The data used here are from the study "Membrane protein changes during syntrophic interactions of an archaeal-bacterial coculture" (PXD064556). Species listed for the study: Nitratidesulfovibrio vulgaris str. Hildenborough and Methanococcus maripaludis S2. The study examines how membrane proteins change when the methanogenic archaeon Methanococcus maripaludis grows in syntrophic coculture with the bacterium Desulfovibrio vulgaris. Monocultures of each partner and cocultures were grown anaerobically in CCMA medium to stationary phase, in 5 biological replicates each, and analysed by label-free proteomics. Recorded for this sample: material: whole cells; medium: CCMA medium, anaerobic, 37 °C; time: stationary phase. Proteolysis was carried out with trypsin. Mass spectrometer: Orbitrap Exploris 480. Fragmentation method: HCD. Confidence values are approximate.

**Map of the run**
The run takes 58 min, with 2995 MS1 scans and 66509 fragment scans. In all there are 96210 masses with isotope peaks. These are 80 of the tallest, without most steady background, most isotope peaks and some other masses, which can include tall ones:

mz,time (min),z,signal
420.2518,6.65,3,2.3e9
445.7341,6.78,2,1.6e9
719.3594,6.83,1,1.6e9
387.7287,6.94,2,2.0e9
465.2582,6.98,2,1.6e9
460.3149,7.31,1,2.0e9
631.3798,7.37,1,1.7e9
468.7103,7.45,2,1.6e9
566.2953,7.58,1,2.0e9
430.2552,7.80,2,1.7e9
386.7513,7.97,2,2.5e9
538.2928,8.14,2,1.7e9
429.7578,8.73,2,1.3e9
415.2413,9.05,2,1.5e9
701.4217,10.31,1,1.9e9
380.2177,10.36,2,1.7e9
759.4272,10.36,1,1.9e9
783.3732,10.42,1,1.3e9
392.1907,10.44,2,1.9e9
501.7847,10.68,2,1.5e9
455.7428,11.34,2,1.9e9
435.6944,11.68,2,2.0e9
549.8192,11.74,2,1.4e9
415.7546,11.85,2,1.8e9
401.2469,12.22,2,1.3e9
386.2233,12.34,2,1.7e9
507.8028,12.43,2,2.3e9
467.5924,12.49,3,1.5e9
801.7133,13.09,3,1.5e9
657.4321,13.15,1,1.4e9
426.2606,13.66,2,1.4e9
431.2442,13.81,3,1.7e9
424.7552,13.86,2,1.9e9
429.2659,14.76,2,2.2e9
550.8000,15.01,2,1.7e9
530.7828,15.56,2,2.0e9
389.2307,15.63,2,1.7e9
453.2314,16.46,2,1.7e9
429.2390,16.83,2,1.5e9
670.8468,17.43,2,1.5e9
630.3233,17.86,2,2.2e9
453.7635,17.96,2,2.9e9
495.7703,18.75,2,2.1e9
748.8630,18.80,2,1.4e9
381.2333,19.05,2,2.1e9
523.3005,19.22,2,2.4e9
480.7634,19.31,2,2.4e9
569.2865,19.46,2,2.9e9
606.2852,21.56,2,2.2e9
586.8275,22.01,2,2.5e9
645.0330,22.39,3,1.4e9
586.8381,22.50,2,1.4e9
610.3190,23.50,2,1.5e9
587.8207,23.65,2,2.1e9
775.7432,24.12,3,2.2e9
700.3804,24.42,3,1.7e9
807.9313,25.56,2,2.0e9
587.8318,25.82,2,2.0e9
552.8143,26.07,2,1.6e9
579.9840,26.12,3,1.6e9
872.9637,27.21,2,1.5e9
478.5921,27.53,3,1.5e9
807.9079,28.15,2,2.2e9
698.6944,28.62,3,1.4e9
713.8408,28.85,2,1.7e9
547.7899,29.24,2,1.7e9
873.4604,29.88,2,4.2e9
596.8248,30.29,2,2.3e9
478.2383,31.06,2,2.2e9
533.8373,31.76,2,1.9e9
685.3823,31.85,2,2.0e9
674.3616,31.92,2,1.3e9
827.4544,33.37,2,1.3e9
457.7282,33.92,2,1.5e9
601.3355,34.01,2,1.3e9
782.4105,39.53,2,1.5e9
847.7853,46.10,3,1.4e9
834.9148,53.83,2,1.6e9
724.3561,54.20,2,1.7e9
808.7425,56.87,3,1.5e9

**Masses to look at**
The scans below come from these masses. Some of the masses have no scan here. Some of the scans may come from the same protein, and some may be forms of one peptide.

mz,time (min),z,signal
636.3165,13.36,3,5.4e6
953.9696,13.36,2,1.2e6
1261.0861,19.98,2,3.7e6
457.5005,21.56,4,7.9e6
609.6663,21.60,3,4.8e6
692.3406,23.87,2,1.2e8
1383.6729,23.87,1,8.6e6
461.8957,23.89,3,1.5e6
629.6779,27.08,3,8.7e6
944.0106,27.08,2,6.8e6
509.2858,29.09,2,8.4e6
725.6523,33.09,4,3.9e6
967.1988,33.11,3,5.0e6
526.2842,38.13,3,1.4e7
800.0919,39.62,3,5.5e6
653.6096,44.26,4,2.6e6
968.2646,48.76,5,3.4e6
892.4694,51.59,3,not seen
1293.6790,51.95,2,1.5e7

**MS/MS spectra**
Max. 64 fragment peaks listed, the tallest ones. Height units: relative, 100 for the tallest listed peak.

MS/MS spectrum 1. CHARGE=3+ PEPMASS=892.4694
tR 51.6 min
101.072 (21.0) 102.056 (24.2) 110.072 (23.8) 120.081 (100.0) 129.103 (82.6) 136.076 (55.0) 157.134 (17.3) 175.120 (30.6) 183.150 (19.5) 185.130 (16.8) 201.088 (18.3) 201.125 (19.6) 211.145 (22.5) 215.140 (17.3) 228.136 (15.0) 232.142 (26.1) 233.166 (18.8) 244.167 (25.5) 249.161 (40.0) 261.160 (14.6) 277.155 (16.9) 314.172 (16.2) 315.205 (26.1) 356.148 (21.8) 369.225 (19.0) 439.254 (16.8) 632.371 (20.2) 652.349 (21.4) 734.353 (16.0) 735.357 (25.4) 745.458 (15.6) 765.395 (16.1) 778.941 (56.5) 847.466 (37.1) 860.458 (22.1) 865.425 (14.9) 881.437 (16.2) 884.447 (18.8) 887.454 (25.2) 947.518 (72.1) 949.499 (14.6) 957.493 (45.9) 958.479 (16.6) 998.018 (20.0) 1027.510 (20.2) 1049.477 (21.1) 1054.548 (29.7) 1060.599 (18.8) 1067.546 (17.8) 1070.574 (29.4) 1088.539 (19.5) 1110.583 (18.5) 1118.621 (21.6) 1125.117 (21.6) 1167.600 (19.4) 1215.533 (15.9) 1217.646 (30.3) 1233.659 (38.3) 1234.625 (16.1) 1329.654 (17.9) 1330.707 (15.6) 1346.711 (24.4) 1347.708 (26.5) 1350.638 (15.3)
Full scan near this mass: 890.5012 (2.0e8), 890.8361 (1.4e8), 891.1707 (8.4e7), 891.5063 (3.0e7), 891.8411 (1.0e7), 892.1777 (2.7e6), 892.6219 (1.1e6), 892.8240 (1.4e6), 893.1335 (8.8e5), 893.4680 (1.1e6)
Peaks accounted for: no assignments
Best candidate: no confident match

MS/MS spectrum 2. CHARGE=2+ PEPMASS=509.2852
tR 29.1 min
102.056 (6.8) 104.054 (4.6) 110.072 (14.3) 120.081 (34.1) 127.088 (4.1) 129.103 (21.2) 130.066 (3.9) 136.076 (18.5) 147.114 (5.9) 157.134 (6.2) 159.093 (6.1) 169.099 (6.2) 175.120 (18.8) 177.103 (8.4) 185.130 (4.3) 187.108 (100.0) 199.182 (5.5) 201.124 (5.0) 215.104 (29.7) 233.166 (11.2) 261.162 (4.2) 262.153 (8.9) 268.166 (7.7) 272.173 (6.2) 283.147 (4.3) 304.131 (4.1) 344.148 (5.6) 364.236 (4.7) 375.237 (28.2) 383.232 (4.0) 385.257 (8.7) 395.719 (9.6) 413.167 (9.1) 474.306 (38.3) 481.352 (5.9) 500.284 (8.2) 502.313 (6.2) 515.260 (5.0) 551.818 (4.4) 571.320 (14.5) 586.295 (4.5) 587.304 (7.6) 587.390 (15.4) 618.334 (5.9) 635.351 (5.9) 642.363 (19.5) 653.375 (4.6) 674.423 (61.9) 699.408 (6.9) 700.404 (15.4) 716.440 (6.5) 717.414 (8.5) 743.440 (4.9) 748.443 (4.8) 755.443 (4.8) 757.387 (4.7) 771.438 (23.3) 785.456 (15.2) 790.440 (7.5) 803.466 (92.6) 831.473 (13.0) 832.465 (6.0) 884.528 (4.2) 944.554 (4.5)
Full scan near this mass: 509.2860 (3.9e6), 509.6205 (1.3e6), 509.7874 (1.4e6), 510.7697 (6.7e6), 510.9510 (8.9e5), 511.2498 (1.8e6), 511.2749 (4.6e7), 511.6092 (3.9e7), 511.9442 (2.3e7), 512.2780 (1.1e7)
Peaks accounted for:
* 102.056 = imm E
* 175.120 = y1
* 187.108 = a2
* 201.124 = int SL
* 215.104 = b2
* 262.153 = y2
* 344.148 = b3
* 375.237 = y3
* 413.167 = b4-H2O
* 474.306 = y4
* 500.284 = precursor-H2O^2
* 587.390 = y5
* 674.423 = y6
* 785.456 = y7-H2O
* 803.466 = y7
* 884.528 = y8-H2O
Best candidate: DVESLVLSR
Match probability: 0.99
From: Formyltetrahydrofolate deformylase (purU, Q72BU4, Nitratidesulfovibrio vulgaris)

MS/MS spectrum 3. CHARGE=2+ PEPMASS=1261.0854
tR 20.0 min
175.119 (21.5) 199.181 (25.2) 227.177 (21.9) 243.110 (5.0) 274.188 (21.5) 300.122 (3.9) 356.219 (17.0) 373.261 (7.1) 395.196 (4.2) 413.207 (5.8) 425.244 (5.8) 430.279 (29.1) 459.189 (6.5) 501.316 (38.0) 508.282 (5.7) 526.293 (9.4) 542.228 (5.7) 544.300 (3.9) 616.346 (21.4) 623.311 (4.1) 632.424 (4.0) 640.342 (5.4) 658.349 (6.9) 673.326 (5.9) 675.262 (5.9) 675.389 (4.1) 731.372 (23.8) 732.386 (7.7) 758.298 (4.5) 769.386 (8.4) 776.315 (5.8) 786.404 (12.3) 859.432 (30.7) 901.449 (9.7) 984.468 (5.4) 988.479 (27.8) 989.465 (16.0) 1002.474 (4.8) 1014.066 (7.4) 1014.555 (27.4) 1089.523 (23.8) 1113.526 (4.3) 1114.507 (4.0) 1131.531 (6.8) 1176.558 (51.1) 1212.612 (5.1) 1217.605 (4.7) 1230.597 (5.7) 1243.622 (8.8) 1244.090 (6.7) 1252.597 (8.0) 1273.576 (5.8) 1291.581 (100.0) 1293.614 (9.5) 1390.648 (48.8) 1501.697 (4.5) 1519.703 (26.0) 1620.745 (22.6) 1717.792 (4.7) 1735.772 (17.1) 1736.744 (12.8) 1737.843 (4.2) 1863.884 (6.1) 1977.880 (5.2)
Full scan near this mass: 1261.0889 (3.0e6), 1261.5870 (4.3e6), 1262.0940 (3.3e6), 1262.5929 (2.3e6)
Peaks accounted for:
* 175.119 = y1
* 199.181 = a2
* 227.177 = b2
* 243.110 = int NQ
* 274.188 = y2
* 356.219 = b3
* 373.261 = y3
* 425.244 = b4-H2O
* 430.279 = y4
* 459.189 = int TNQD
* 501.316 = y5
* 526.293 = b5-H2O
* 544.300 = b5
* 616.346 = y6
* 640.342 = b6-H2O
* 658.349 = b6
* 731.372 = y7
* 769.386 = b7-NH3
* 786.404 = b7
* 859.432 = y8
* 984.468 = b9-H2O
* 988.479 = y9
* 1002.474 = b9
* 1089.523 = y10
* 1113.526 = b10-H2O
* 1114.507 = b10-NH3
* 1131.531 = b10
* 1176.558 = y11
* 1230.597 = b11
* 1273.576 = y12-H2O
* 1291.581 = y12
* 1390.648 = y13
* 1501.697 = y14-H2O
* 1519.703 = y14
* 1620.745 = y15
* 1735.772 = y16
* 1977.880 = y18
Best candidate: IIESTNQDTEVDSTEQDDAGVVR
Match probability: 0.99
From: Hydrogenase expression/formation protein related (MMP0291, Q6M0H9, Methanococcus maripaludis)

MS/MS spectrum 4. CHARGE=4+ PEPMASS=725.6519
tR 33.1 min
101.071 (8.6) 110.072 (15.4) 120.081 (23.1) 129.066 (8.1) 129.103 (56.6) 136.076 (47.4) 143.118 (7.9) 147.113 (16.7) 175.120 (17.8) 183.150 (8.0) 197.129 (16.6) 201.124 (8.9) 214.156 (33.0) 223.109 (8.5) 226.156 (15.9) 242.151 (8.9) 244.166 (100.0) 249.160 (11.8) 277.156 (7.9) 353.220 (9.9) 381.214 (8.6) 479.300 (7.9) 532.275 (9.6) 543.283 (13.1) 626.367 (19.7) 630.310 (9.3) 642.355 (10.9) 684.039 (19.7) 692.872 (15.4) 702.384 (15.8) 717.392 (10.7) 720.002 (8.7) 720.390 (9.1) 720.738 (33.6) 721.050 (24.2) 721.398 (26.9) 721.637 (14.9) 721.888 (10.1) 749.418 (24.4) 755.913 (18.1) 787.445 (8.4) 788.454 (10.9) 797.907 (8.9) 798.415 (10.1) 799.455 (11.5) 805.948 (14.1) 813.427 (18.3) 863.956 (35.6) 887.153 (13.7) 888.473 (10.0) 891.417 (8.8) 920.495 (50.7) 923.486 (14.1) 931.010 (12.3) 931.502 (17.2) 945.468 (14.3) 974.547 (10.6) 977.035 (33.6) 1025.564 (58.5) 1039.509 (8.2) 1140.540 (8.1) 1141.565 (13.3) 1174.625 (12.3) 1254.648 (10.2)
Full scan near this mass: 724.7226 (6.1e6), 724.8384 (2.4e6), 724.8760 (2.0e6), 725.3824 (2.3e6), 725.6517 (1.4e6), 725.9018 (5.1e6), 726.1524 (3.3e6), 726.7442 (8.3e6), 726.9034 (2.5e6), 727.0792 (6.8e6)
Peaks accounted for:
* 101.071 = a1
* 129.103 = y1-H2O
* 136.076 = imm Y
* 147.113 = y1
* 214.156 = a2
* 226.156 = y2-H2O
* 242.151 = b2
* 244.166 = y2
* 381.214 = b4-NH3
* 479.300 = b5-H2O
* 692.872 = y12^2
* 721.398 = precursor-NH3^4
* 749.418 = y13^2
* 923.486 = b9-NH3
* 931.010 = y16^2
Best candidate: QIGVVKEGEVSYLIDENGEKELLIPK
Match probability: 0.90
From: Hydrogenase expression/formation protein related (MMP0291, Q6M0H9, Methanococcus maripaludis)

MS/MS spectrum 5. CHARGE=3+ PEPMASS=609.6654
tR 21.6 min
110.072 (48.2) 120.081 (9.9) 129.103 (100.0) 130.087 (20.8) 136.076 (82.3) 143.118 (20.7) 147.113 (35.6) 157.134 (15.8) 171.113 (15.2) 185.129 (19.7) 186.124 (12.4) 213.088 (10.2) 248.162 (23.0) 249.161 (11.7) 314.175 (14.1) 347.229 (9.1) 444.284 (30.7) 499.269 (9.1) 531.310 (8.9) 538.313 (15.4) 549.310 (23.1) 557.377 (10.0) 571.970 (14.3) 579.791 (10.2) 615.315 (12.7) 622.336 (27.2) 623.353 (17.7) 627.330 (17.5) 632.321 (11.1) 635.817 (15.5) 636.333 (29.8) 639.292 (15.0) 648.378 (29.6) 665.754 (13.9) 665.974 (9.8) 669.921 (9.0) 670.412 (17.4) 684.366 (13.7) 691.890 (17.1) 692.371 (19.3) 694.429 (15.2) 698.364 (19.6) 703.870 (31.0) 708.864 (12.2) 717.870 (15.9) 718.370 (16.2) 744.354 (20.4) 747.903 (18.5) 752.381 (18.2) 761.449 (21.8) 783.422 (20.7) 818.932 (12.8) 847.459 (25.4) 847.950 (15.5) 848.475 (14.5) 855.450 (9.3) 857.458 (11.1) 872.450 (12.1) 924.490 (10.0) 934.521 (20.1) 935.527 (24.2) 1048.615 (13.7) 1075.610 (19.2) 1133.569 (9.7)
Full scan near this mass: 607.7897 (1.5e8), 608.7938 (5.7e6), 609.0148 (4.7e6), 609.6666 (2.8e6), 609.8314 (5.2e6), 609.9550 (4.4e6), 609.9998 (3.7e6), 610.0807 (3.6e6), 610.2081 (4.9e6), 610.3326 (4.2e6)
Peaks accounted for:
* 110.072 = imm H
* 120.081 = imm F
* 129.103 = y1-H2O
* 130.087 = y1-NH3
* 147.113 = y1
* 157.134 = a2
* 185.129 = b2
* 248.162 = y2
* 314.175 = b3
* 347.229 = y3
* 444.284 = y4
* 538.313 = y9^2
* 557.377 = y5
* 571.970 = y15^3
* 623.353 = y11^2
* 635.817 = b11^2
* 639.292 = b6
* 691.890 = y12^2
* 692.371 = b12^2
* 694.429 = y6
* 752.381 = b7
* 857.458 = y15^2
* 1075.610 = y9
* 1133.569 = b10
Best candidate: IAEMHGIPFHHLPVTK
Match probability: 0.99
From: Formyltetrahydrofolate deformylase (purU, Q72BU4, Nitratidesulfovibrio vulgaris)

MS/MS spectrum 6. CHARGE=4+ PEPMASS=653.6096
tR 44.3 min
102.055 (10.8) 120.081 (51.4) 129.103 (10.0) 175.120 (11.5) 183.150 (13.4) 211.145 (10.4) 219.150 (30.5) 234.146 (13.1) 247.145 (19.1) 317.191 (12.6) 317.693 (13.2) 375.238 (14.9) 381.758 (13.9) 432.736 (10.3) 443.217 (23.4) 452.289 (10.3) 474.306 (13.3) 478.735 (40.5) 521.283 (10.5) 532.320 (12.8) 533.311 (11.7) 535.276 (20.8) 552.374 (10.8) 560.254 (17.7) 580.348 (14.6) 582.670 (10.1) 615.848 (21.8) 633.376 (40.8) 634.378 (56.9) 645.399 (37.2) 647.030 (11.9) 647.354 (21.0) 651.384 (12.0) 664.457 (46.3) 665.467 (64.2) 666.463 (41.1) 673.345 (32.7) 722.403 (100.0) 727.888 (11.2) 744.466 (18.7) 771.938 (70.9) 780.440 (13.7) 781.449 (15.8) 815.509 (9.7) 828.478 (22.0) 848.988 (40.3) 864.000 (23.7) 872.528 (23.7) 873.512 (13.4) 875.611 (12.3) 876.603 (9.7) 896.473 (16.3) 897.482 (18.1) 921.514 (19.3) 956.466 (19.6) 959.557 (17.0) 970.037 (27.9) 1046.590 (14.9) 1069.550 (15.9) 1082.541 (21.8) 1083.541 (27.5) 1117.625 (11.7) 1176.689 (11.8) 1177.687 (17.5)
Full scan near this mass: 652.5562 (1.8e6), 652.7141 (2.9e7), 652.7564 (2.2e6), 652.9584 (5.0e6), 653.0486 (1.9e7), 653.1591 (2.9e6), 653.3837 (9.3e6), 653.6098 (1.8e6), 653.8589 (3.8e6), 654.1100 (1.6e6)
Relative to scan 2, the neutral mass is about 1593.85 Da heavier. Shared peaks include that scan's y1, y3 and y4.
Peaks accounted for:
* 102.055 = imm E
* 175.120 = y1
* 375.238 = y3
* 443.217 = b8^2
* 474.306 = y4
* 478.735 = b9^2
* 535.276 = b10^2
* 615.848 = y11^2
* 647.030 = y18^3
* 673.345 = b6
* 722.403 = y13^2
* 771.938 = y14^2
* 828.478 = y15^2
* 864.000 = y16^2
* 896.473 = b17-NH3^2
* 921.514 = y17^2
* 956.466 = b9
* 970.037 = y18^2
* 1069.550 = b10
Best candidate: VDHAHLPDALVNVGRDVESLVLSR
Match probability: 0.90
From: Formyltetrahydrofolate deformylase (purU, Q72BU4, Nitratidesulfovibrio vulgaris)

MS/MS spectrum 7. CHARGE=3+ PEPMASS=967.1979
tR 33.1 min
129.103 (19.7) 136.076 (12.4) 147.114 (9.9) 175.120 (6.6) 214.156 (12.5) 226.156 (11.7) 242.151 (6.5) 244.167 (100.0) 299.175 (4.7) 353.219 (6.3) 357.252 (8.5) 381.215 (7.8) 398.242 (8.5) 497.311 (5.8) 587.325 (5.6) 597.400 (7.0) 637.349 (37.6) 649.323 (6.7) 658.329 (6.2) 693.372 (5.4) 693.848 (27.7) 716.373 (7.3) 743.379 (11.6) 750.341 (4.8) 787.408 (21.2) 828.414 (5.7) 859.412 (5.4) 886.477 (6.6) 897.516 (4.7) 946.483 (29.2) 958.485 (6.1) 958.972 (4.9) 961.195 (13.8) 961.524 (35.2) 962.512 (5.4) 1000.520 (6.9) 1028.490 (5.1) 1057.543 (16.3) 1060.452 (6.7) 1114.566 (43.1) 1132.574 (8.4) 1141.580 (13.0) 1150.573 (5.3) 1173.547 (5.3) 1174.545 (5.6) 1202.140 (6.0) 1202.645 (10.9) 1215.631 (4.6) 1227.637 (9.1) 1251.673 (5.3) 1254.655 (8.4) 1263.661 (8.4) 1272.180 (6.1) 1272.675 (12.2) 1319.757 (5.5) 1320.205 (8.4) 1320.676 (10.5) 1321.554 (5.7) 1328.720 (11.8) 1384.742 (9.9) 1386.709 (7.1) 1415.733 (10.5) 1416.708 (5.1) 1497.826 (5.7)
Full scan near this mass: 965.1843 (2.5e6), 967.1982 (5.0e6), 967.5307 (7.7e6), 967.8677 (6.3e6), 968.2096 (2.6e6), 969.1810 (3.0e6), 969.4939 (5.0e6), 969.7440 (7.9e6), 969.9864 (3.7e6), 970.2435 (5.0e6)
Same neutral mass as scan 4, in a different charge state and at about the same time. Recurring here: that scan's b2, y1 and y2.
Peaks accounted for:
* 129.103 = y1-H2O
* 136.076 = imm Y
* 147.114 = y1
* 214.156 = a2
* 226.156 = y2-H2O
* 242.151 = b2
* 244.167 = y2
* 299.175 = b3
* 357.252 = y3
* 381.215 = b4-NH3
* 398.242 = b4
* 497.311 = b5
* 693.372 = b13-NH3^2
* 961.195 = precursor-H2O^3
* 961.524 = precursor-NH3^3
* 1150.573 = b21-NH3^2
* 1202.140 = y21^2
* 1202.645 = y21^2+i
* 1215.631 = b22^2
* 1251.673 = y22^2
* 1263.661 = b23-NH3^2
* 1272.180 = b23^2
* 1272.675 = b23^2+i
* 1320.205 = b24-NH3^2
* 1328.720 = b24^2
* 1384.742 = y12
* 1497.826 = y13
Best candidate: QIGVVKEGEVSYLIDENGEKELLIPK
Match probability: 0.90
From: Hydrogenase expression/formation protein related (MMP0291, Q6M0H9, Methanococcus maripaludis)
Apparently also in the isolation window: RGLFYPPDPGSQAVSTLGGNVAENAGGLR, 3+, precursor 967.50. Ions: y1 175.120, b5 637.349, y7 716.373, y8 787.408, y9 886.477, b8 946.483, y10 1000.520, y11 1057.543, y12 1114.566, y15 1415.733

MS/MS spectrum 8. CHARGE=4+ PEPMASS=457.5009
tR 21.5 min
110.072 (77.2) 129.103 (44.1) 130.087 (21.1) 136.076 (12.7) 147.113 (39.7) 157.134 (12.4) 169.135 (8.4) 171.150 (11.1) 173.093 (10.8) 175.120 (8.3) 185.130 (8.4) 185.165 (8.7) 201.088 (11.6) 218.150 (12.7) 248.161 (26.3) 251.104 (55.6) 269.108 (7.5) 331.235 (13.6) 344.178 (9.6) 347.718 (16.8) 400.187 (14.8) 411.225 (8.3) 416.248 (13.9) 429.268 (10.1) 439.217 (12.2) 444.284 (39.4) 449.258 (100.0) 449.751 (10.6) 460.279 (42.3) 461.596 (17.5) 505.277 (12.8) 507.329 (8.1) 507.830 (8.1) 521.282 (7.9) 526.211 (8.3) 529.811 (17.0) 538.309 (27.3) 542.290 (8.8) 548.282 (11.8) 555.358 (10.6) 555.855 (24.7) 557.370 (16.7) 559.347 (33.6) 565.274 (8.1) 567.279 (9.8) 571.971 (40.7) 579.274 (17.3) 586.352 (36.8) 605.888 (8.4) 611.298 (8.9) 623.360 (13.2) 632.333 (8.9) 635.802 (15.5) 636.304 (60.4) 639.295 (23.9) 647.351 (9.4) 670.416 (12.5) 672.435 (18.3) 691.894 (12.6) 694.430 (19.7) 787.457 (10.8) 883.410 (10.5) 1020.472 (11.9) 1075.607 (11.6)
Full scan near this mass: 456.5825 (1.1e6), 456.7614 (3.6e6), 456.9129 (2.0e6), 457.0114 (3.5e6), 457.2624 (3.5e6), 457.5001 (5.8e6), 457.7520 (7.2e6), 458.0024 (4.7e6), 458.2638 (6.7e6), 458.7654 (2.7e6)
Same neutral mass as scan 5, in a different charge state and at about the same time. Shared peaks include that scan's y4, y5, y6, y9, y9^2, y11^2, y12^2 and y15^3.
Peaks accounted for:
* 110.072 = imm H
* 129.103 = y1-H2O
* 130.087 = y1-NH3
* 147.113 = y1
* 157.134 = a2
* 185.130 = b2
* 248.161 = y2
* 347.718 = y6^2
* 416.248 = y7^2
* 439.217 = int MHGI
* 444.284 = y4
* 461.596 = y12^3
* 505.277 = y13^3
* 538.309 = y9^2
* 557.370 = y5
* 567.279 = b10^2
* 571.971 = y15^3
* 611.298 = a6
* 623.360 = y11^2
* 632.333 = int PFHHL
* 639.295 = b6
* 691.894 = y12^2
* 694.430 = y6
* 1075.607 = y9
Best candidate: IAEMHGIPFHHLPVTK
Match probability: 0.99
From: Formyltetrahydrofolate deformylase (purU, Q72BU4, Nitratidesulfovibrio vulgaris)
Apparently also in the isolation window: QDLVELAK, 2+, precursor 458.26. Ions: y2 218.150, y3 331.235, y4 460.279, y5 559.347, y6 672.435, y7 787.457

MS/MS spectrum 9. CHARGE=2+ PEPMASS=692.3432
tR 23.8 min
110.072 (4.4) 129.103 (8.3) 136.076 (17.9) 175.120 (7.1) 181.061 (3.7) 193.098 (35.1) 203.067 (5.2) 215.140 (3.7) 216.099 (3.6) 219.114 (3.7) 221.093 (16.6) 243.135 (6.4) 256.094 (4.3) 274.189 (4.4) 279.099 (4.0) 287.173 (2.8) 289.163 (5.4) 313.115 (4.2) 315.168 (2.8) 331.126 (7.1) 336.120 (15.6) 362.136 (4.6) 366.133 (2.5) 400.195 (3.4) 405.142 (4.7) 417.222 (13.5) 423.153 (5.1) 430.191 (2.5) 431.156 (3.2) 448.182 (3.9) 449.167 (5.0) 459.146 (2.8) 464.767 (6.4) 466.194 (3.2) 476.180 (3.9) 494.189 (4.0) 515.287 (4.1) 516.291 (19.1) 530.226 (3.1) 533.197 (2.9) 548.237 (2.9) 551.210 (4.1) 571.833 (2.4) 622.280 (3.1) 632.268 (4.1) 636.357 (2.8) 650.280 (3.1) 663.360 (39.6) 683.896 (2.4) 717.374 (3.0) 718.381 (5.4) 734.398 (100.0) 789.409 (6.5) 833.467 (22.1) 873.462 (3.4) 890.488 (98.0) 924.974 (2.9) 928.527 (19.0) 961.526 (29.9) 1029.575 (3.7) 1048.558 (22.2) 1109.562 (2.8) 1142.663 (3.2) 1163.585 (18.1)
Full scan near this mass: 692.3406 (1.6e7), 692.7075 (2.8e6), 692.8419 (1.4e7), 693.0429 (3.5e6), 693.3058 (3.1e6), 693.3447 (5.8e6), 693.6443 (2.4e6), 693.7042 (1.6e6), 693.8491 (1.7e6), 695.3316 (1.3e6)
Peaks accounted for:
* 136.076 = imm Y
* 175.120 = y1
* 193.098 = a2
* 203.067 = int DS
* 216.099 = int SAG
* 219.114 = int AF
* 221.093 = b2
* 279.099 = int YD
* 289.163 = y2
* 315.168 = int SAGV
* 331.126 = int DSAG
* 336.120 = b3
* 366.133 = int YDS
* 400.195 = y3-NH3
* 405.142 = b4-H2O
* 417.222 = y3
* 423.153 = b4
* 466.194 = a5
* 476.180 = b5-H2O
* 494.189 = b5
* 516.291 = y4
* 533.197 = b6-H2O
* 551.210 = b6
* 632.268 = b7-H2O
* 650.280 = b7
* 663.360 = y5
* 717.374 = y6-NH3
* 734.398 = y6
* 833.467 = y7
* 873.462 = y8-NH3
* 890.488 = y8
* 961.526 = y9
* 1048.558 = y10
* 1163.585 = y11
Best candidate: GYDSAGVAFVQNR
Match probability: 0.99
From: Glutamine--fructose-6-phosphate aminotransferase [isomerizing] (glmS, Q726F2, Nitratidesulfovibrio vulgaris)

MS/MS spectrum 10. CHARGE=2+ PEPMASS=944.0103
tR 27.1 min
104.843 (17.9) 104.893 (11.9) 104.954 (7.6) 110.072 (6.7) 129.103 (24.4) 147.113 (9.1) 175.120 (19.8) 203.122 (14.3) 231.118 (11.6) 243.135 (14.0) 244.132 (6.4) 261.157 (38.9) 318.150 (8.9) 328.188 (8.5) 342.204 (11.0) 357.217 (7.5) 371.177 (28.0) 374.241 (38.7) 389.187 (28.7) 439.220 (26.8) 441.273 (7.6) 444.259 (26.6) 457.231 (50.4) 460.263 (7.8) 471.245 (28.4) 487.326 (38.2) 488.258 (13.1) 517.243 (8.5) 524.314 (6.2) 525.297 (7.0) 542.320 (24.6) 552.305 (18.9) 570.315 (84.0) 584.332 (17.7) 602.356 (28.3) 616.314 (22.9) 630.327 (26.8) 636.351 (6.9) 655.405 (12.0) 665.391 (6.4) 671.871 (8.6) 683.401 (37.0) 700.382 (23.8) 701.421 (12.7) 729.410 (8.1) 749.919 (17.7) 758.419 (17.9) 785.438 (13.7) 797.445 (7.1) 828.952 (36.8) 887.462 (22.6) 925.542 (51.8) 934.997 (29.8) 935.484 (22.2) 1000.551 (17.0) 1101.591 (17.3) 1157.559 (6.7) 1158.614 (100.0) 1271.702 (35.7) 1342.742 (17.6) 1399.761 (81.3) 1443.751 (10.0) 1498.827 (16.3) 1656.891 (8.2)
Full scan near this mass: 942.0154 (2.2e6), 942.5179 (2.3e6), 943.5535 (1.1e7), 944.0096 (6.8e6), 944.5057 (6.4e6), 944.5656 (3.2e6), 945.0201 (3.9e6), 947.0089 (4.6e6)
Peaks accounted for:
* 175.120 = y1
* 203.122 = a2
* 231.118 = b2
* 243.135 = int IE
* 318.150 = b3
* 357.217 = int VSAV
* 371.177 = b4-H2O
* 389.187 = b4
* 444.259 = y4
* 460.263 = a5
* 488.258 = b5
* 616.314 = b7
* 630.327 = y6
* 636.351 = y12^2
* 671.871 = y13^2
* 700.382 = y14^2
* 729.410 = b8
* 749.919 = y15^2
* 758.419 = y7
* 785.438 = y16^2
* 828.952 = y17^2
* 887.462 = b10
* 934.997 = precursor-H2O^2
* 935.484 = precursor-NH3^2
* 1000.551 = b11
* 1101.591 = y10
* 1158.614 = y11
* 1271.702 = y12
* 1342.742 = y13
* 1399.761 = y14
* 1443.751 = b15
* 1498.827 = y15
* 1656.891 = y17
Best candidate: MVSAVGAIGTIEKGEPTAR
Match probability: 0.99
From: Hydrogenase expression/formation protein related (MMP0291, Q6M0H9, Methanococcus maripaludis)

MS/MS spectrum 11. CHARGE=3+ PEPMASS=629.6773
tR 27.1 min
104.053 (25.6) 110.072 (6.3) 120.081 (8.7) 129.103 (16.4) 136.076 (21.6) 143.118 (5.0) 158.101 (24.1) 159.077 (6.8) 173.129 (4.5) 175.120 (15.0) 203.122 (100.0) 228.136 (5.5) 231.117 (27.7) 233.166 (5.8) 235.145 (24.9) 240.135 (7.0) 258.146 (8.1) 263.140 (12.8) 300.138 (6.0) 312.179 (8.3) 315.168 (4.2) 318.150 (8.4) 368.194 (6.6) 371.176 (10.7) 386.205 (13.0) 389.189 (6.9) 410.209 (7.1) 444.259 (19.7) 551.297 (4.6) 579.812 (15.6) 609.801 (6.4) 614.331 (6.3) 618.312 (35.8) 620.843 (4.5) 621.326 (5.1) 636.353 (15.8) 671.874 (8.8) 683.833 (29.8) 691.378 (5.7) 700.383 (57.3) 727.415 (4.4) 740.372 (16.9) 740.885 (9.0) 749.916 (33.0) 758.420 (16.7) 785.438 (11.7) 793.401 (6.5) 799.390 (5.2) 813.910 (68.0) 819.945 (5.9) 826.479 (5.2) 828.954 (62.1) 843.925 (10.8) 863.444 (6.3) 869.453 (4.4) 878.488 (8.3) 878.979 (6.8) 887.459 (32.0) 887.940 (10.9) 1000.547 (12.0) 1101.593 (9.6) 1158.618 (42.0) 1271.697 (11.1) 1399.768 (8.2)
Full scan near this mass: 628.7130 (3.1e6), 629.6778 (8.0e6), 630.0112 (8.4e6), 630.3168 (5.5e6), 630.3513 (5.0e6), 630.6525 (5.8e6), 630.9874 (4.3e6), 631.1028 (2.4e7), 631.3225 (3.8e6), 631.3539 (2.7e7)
The same neutral mass as scan 10, at another charge and at about the same time. Recurring here: scan 10's y12, y12^2, y13^2, y14, y14^2, y15^2, y16^2 and y17^2.
Peaks accounted for:
* 104.053 = imm M
* 159.077 = int SA
* 175.120 = y1
* 203.122 = a2
* 228.136 = int AVG
* 231.117 = b2
* 240.135 = int EK-H2O
* 258.146 = int EK
* 300.138 = b3-H2O
* 315.168 = int EKG
* 318.150 = b3
* 371.176 = b4-H2O
* 389.189 = b4
* 444.259 = y4
* 551.297 = y10^2
* 579.812 = y11^2
* 620.843 = b13-NH3^2
* 636.353 = y12^2
* 671.874 = y13^2
* 691.378 = y14-H2O^2
* 700.383 = y14^2
* 749.916 = y15^2
* 758.420 = y7
* 785.438 = y16^2
* 819.945 = y17-H2O^2
* 828.954 = y17^2
* 869.453 = b10-H2O
* 878.488 = y18^2
* 1000.547 = b11
* 1101.593 = y10
* 1158.618 = y11
* 1271.697 = y12
* 1399.768 = y14
Best candidate: MVSAVGAIGTIEKGEPTAR
Match probability: 0.99
From: Hydrogenase expression/formation protein related (MMP0291, Q6M0H9, Methanococcus maripaludis)

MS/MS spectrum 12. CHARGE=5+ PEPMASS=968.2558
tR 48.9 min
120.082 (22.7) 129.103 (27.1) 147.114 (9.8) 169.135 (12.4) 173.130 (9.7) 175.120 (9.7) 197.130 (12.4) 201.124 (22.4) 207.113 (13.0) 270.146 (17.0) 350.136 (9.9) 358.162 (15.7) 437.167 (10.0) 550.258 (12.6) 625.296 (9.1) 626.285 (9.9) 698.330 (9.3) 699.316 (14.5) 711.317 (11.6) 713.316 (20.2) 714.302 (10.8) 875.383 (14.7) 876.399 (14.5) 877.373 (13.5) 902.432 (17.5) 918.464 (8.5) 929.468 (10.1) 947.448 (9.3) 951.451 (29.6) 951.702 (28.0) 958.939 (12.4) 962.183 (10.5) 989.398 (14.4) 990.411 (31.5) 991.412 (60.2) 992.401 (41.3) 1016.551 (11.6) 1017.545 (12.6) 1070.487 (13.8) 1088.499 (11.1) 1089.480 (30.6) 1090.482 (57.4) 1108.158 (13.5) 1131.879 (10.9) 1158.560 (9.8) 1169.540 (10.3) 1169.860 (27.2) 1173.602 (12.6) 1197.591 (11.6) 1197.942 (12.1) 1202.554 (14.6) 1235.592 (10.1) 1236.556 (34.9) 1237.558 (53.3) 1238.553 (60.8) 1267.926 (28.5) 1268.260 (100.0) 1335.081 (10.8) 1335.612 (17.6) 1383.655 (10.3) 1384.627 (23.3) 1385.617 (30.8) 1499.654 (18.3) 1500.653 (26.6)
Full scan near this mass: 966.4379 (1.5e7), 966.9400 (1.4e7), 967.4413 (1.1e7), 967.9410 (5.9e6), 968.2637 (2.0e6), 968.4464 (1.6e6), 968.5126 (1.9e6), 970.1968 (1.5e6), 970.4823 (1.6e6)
Peaks accounted for: no assignments
Best candidate: unassigned

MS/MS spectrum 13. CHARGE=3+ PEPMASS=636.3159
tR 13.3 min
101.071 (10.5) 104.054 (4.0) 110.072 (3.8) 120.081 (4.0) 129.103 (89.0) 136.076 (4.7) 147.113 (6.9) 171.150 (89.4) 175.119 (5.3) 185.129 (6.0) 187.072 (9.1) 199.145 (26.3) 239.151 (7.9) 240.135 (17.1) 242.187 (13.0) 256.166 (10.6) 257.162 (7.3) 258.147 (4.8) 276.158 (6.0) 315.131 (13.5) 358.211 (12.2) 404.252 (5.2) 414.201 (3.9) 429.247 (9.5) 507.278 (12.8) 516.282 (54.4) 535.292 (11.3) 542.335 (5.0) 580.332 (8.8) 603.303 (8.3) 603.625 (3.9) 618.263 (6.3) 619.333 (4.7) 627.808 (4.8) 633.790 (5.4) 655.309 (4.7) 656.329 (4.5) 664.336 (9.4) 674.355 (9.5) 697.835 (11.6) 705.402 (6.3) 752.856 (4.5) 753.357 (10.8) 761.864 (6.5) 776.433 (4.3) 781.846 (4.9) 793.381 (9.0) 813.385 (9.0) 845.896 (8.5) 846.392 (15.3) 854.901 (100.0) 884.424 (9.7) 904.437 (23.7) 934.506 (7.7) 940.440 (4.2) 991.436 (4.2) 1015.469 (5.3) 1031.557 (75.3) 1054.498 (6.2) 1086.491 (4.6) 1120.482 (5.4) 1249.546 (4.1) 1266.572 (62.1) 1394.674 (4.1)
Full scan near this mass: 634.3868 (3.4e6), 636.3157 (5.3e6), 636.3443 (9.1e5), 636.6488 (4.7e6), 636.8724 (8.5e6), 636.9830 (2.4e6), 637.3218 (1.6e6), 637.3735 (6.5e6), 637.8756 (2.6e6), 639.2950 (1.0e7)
Peaks accounted for:
* 101.071 = imm Q
* 104.054 = imm M
* 120.081 = imm F
* 129.103 = y1-H2O
* 147.113 = y1
* 171.150 = a2
* 187.072 = int GE
* 199.145 = b2
* 256.166 = b3
* 257.162 = int QK
* 258.147 = y2-H2O
* 276.158 = y2
* 315.131 = int GEQ
* 404.252 = y3
* 414.201 = int VGEQ
* 535.292 = y4
* 633.790 = y10^2
* 664.336 = y5
* 697.835 = y11^2
* 752.856 = y12-H2O^2
* 753.357 = y12-NH3^2
* 761.864 = y12^2
* 793.381 = y6
* 845.896 = y14-H2O^2
* 846.392 = y14-NH3^2
* 854.901 = y14^2
* 904.437 = y15^2
* 940.440 = y7
* 1054.498 = y8
* 1249.546 = y10-NH3
* 1266.572 = y10
* 1394.674 = y11
Best candidate: VVGEQKPDNFEEMKEK
Match probability: 0.99
From: Hydrogenase expression/formation protein related (MMP0291, Q6M0H9, Methanococcus maripaludis)
Apparently also in the isolation window: LKPGTAYIAPGGK, 2+, precursor 636.87. Ions: b2 242.187, y4 358.211, y5 429.247, y6 542.335, y8 776.433, y10 934.506, y11 1031.557

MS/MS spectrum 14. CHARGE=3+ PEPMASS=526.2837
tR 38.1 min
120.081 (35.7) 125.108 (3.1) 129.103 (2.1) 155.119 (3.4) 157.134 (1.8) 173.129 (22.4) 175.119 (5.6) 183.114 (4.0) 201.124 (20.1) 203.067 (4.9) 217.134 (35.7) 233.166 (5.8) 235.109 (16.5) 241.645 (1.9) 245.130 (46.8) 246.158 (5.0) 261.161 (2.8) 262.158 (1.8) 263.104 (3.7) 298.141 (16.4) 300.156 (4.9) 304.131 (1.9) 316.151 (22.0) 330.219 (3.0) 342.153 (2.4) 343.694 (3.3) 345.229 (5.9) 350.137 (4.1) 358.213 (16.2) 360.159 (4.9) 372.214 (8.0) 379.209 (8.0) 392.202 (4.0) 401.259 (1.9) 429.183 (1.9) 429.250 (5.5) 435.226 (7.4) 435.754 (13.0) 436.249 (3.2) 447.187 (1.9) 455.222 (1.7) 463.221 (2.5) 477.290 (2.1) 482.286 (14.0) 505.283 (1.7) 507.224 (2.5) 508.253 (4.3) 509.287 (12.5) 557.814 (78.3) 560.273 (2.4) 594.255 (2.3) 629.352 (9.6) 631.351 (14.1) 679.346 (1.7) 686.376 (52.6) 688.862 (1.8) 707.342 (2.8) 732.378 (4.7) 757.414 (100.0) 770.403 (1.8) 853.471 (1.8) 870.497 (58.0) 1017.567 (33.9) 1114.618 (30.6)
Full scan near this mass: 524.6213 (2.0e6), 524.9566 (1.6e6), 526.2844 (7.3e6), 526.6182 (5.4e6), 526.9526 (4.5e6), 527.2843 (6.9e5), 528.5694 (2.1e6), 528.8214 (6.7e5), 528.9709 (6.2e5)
Peaks accounted for:
* 120.081 = imm F
* 173.129 = a2
* 175.119 = y1
* 183.114 = b2-H2O
* 201.124 = b2
* 203.067 = int SD
* 217.134 = int FP-CO
* 233.166 = int FI-CO
* 235.109 = int DF-CO
* 241.645 = y4^2
* 245.130 = int FP
* 246.158 = y2
* 261.161 = int FI
* 263.104 = int DF
* 298.141 = b3-H2O
* 316.151 = b3
* 343.694 = y6^2
* 345.229 = y3
* 350.137 = int SDF
* 358.213 = int PFI
* 360.159 = int DFP
* 379.209 = y7^2
* 429.250 = int PFIA
* 435.226 = a4
* 435.754 = y8^2
* 447.187 = int SDFP
* 463.221 = b4
* 482.286 = y4
* 505.283 = int FPFI
* 507.224 = int DFPF
* 509.287 = y9^2
* 557.814 = y10^2
* 560.273 = b5
* 629.352 = y5
* 631.351 = y11^2
* 679.346 = a6
* 686.376 = y6
* 688.862 = y12^2
* 707.342 = b6
* 732.378 = y13^2
* 757.414 = y7
* 853.471 = y8-NH3
* 870.497 = y8
* 1017.567 = y9
* 1114.618 = y10
Best candidate: LSDFPFIAGFHVAR
Match probability: 0.99
From: Hydrogenase expression/formation protein related (MMP0291, Q6M0H9, Methanococcus maripaludis)

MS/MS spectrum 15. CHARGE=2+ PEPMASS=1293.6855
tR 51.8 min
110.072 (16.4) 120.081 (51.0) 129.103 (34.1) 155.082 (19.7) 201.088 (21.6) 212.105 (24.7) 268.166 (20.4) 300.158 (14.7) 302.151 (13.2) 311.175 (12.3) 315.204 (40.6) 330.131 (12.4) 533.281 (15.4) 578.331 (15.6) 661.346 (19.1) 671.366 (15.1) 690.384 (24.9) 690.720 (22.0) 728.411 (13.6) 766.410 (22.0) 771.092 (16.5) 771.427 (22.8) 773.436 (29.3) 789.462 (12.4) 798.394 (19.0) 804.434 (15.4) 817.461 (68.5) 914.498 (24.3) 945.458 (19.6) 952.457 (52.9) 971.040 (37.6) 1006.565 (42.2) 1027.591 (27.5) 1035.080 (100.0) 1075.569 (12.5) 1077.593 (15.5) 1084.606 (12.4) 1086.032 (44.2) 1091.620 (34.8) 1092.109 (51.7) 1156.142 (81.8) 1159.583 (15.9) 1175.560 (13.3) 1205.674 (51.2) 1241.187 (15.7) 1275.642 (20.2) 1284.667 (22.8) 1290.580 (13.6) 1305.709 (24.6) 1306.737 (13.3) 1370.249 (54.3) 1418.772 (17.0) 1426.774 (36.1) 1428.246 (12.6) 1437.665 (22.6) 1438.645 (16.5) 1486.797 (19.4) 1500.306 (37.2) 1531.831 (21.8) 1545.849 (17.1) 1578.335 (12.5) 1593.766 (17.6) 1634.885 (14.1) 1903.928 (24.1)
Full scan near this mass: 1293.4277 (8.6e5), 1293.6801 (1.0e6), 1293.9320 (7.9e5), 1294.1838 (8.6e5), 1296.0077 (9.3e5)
Peaks accounted for: no assignments
Best candidate: unknown

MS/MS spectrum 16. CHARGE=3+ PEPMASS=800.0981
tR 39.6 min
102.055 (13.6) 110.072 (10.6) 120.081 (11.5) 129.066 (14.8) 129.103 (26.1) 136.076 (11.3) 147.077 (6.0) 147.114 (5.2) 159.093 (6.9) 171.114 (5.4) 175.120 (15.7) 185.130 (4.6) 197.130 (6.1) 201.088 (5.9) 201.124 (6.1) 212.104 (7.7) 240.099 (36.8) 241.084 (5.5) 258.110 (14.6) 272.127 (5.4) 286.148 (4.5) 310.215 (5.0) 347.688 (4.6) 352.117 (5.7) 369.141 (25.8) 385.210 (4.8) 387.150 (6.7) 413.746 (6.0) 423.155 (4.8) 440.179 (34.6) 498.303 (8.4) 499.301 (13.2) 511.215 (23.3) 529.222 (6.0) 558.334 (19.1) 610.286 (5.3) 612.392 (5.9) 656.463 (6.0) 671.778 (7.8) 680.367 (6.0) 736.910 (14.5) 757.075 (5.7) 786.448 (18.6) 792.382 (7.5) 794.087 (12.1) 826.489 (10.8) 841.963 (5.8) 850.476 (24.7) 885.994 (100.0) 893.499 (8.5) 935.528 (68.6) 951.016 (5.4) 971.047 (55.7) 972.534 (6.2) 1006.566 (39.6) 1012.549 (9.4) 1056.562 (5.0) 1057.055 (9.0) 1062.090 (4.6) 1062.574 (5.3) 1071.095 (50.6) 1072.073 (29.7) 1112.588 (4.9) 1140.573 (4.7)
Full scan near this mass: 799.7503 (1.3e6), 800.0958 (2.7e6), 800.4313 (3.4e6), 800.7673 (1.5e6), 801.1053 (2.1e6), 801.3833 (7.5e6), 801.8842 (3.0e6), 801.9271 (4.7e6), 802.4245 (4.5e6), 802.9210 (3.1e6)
Peaks accounted for:
* 102.055 = a1
* 171.114 = int AV
* 175.120 = y1
* 185.130 = int LA
* 201.088 = int EA
* 240.099 = b2-H2O
* 241.084 = b2-NH3
* 258.110 = b2
* 272.127 = int EAA
* 369.141 = b3-H2O
* 387.150 = b3
* 440.179 = b4-H2O
* 499.301 = y9-NH3^2
* 511.215 = b5-H2O
* 558.334 = y10^2
* 610.286 = b6-H2O
* 680.367 = y12^2
* 736.910 = y13^2
* 757.075 = y21^3
* 786.448 = y14^2
* 794.087 = precursor-H2O^3
* 841.963 = y15-NH3^2
* 850.476 = y15^2
* 885.994 = y16^2
* 935.528 = y17^2
* 971.047 = y18^2
* 1006.566 = y19^2
* 1062.090 = y20-H2O^2
* 1062.574 = y20-NH3^2
* 1071.095 = y20^2
* 1112.588 = b21^2
Best candidate: EQEAAVAQVIEDTRSDVVVLAR
Match probability: 0.99
From: Formyltetrahydrofolate deformylase (purU, Q72BU4, Nitratidesulfovibrio vulgaris)

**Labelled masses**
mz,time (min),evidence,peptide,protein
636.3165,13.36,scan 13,VVGEQKPDNFEEMKEK,Hydrogenase expression/formation protein related (Q6M0H9)
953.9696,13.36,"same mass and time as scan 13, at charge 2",VVGEQKPDNFEEMKEK,Hydrogenase expression/formation protein related (Q6M0H9)
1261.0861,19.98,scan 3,IIESTNQDTEVDSTEQDDAGVVR,Hydrogenase expression/formation protein related (Q6M0H9)
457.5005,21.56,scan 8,IAEMHGIPFHHLPVTK,purU
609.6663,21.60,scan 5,IAEMHGIPFHHLPVTK,purU
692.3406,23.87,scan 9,GYDSAGVAFVQNR,glmS
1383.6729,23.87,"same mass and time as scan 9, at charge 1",GYDSAGVAFVQNR,glmS
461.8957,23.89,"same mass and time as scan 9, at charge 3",GYDSAGVAFVQNR,glmS
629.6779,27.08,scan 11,MVSAVGAIGTIEKGEPTAR,Hydrogenase expression/formation protein related (Q6M0H9)
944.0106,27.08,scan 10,MVSAVGAIGTIEKGEPTAR,Hydrogenase expression/formation protein related (Q6M0H9)
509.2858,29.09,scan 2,DVESLVLSR,purU
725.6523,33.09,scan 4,QIGVVKEGEVSYLIDENGEKELLIPK,Hydrogenase expression/formation protein related (Q6M0H9)
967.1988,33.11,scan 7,QIGVVKEGEVSYLIDENGEKELLIPK,Hydrogenase expression/formation protein related (Q6M0H9)
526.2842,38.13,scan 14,LSDFPFIAGFHVAR,Hydrogenase expression/formation protein related (Q6M0H9)
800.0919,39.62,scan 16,EQEAAVAQVIEDTRSDVVVLAR,purU
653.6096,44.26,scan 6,VDHAHLPDALVNVGRDVESLVLSR,purU
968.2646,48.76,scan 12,unlabelled,-
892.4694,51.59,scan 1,unlabelled,-
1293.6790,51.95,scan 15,unlabelled,-

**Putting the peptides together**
- Scans 2, 5, 6, 8 and 16: 4 peptides of Formyltetrahydrofolate deformylase (purU, Q72BU4, Nitratidesulfovibrio vulgaris). These scans cover residues 130-145, 150-171 and 240-263 of its 284 residues.
- Scans 3, 4, 7, 10, 11, 13 and 14: 5 peptides of Hydrogenase expression/formation protein related (MMP0291, Q6M0H9, Methanococcus maripaludis). These scans cover residues 99-121, 138-151, 218-236, 373-398 and 410-425 of its 447 residues.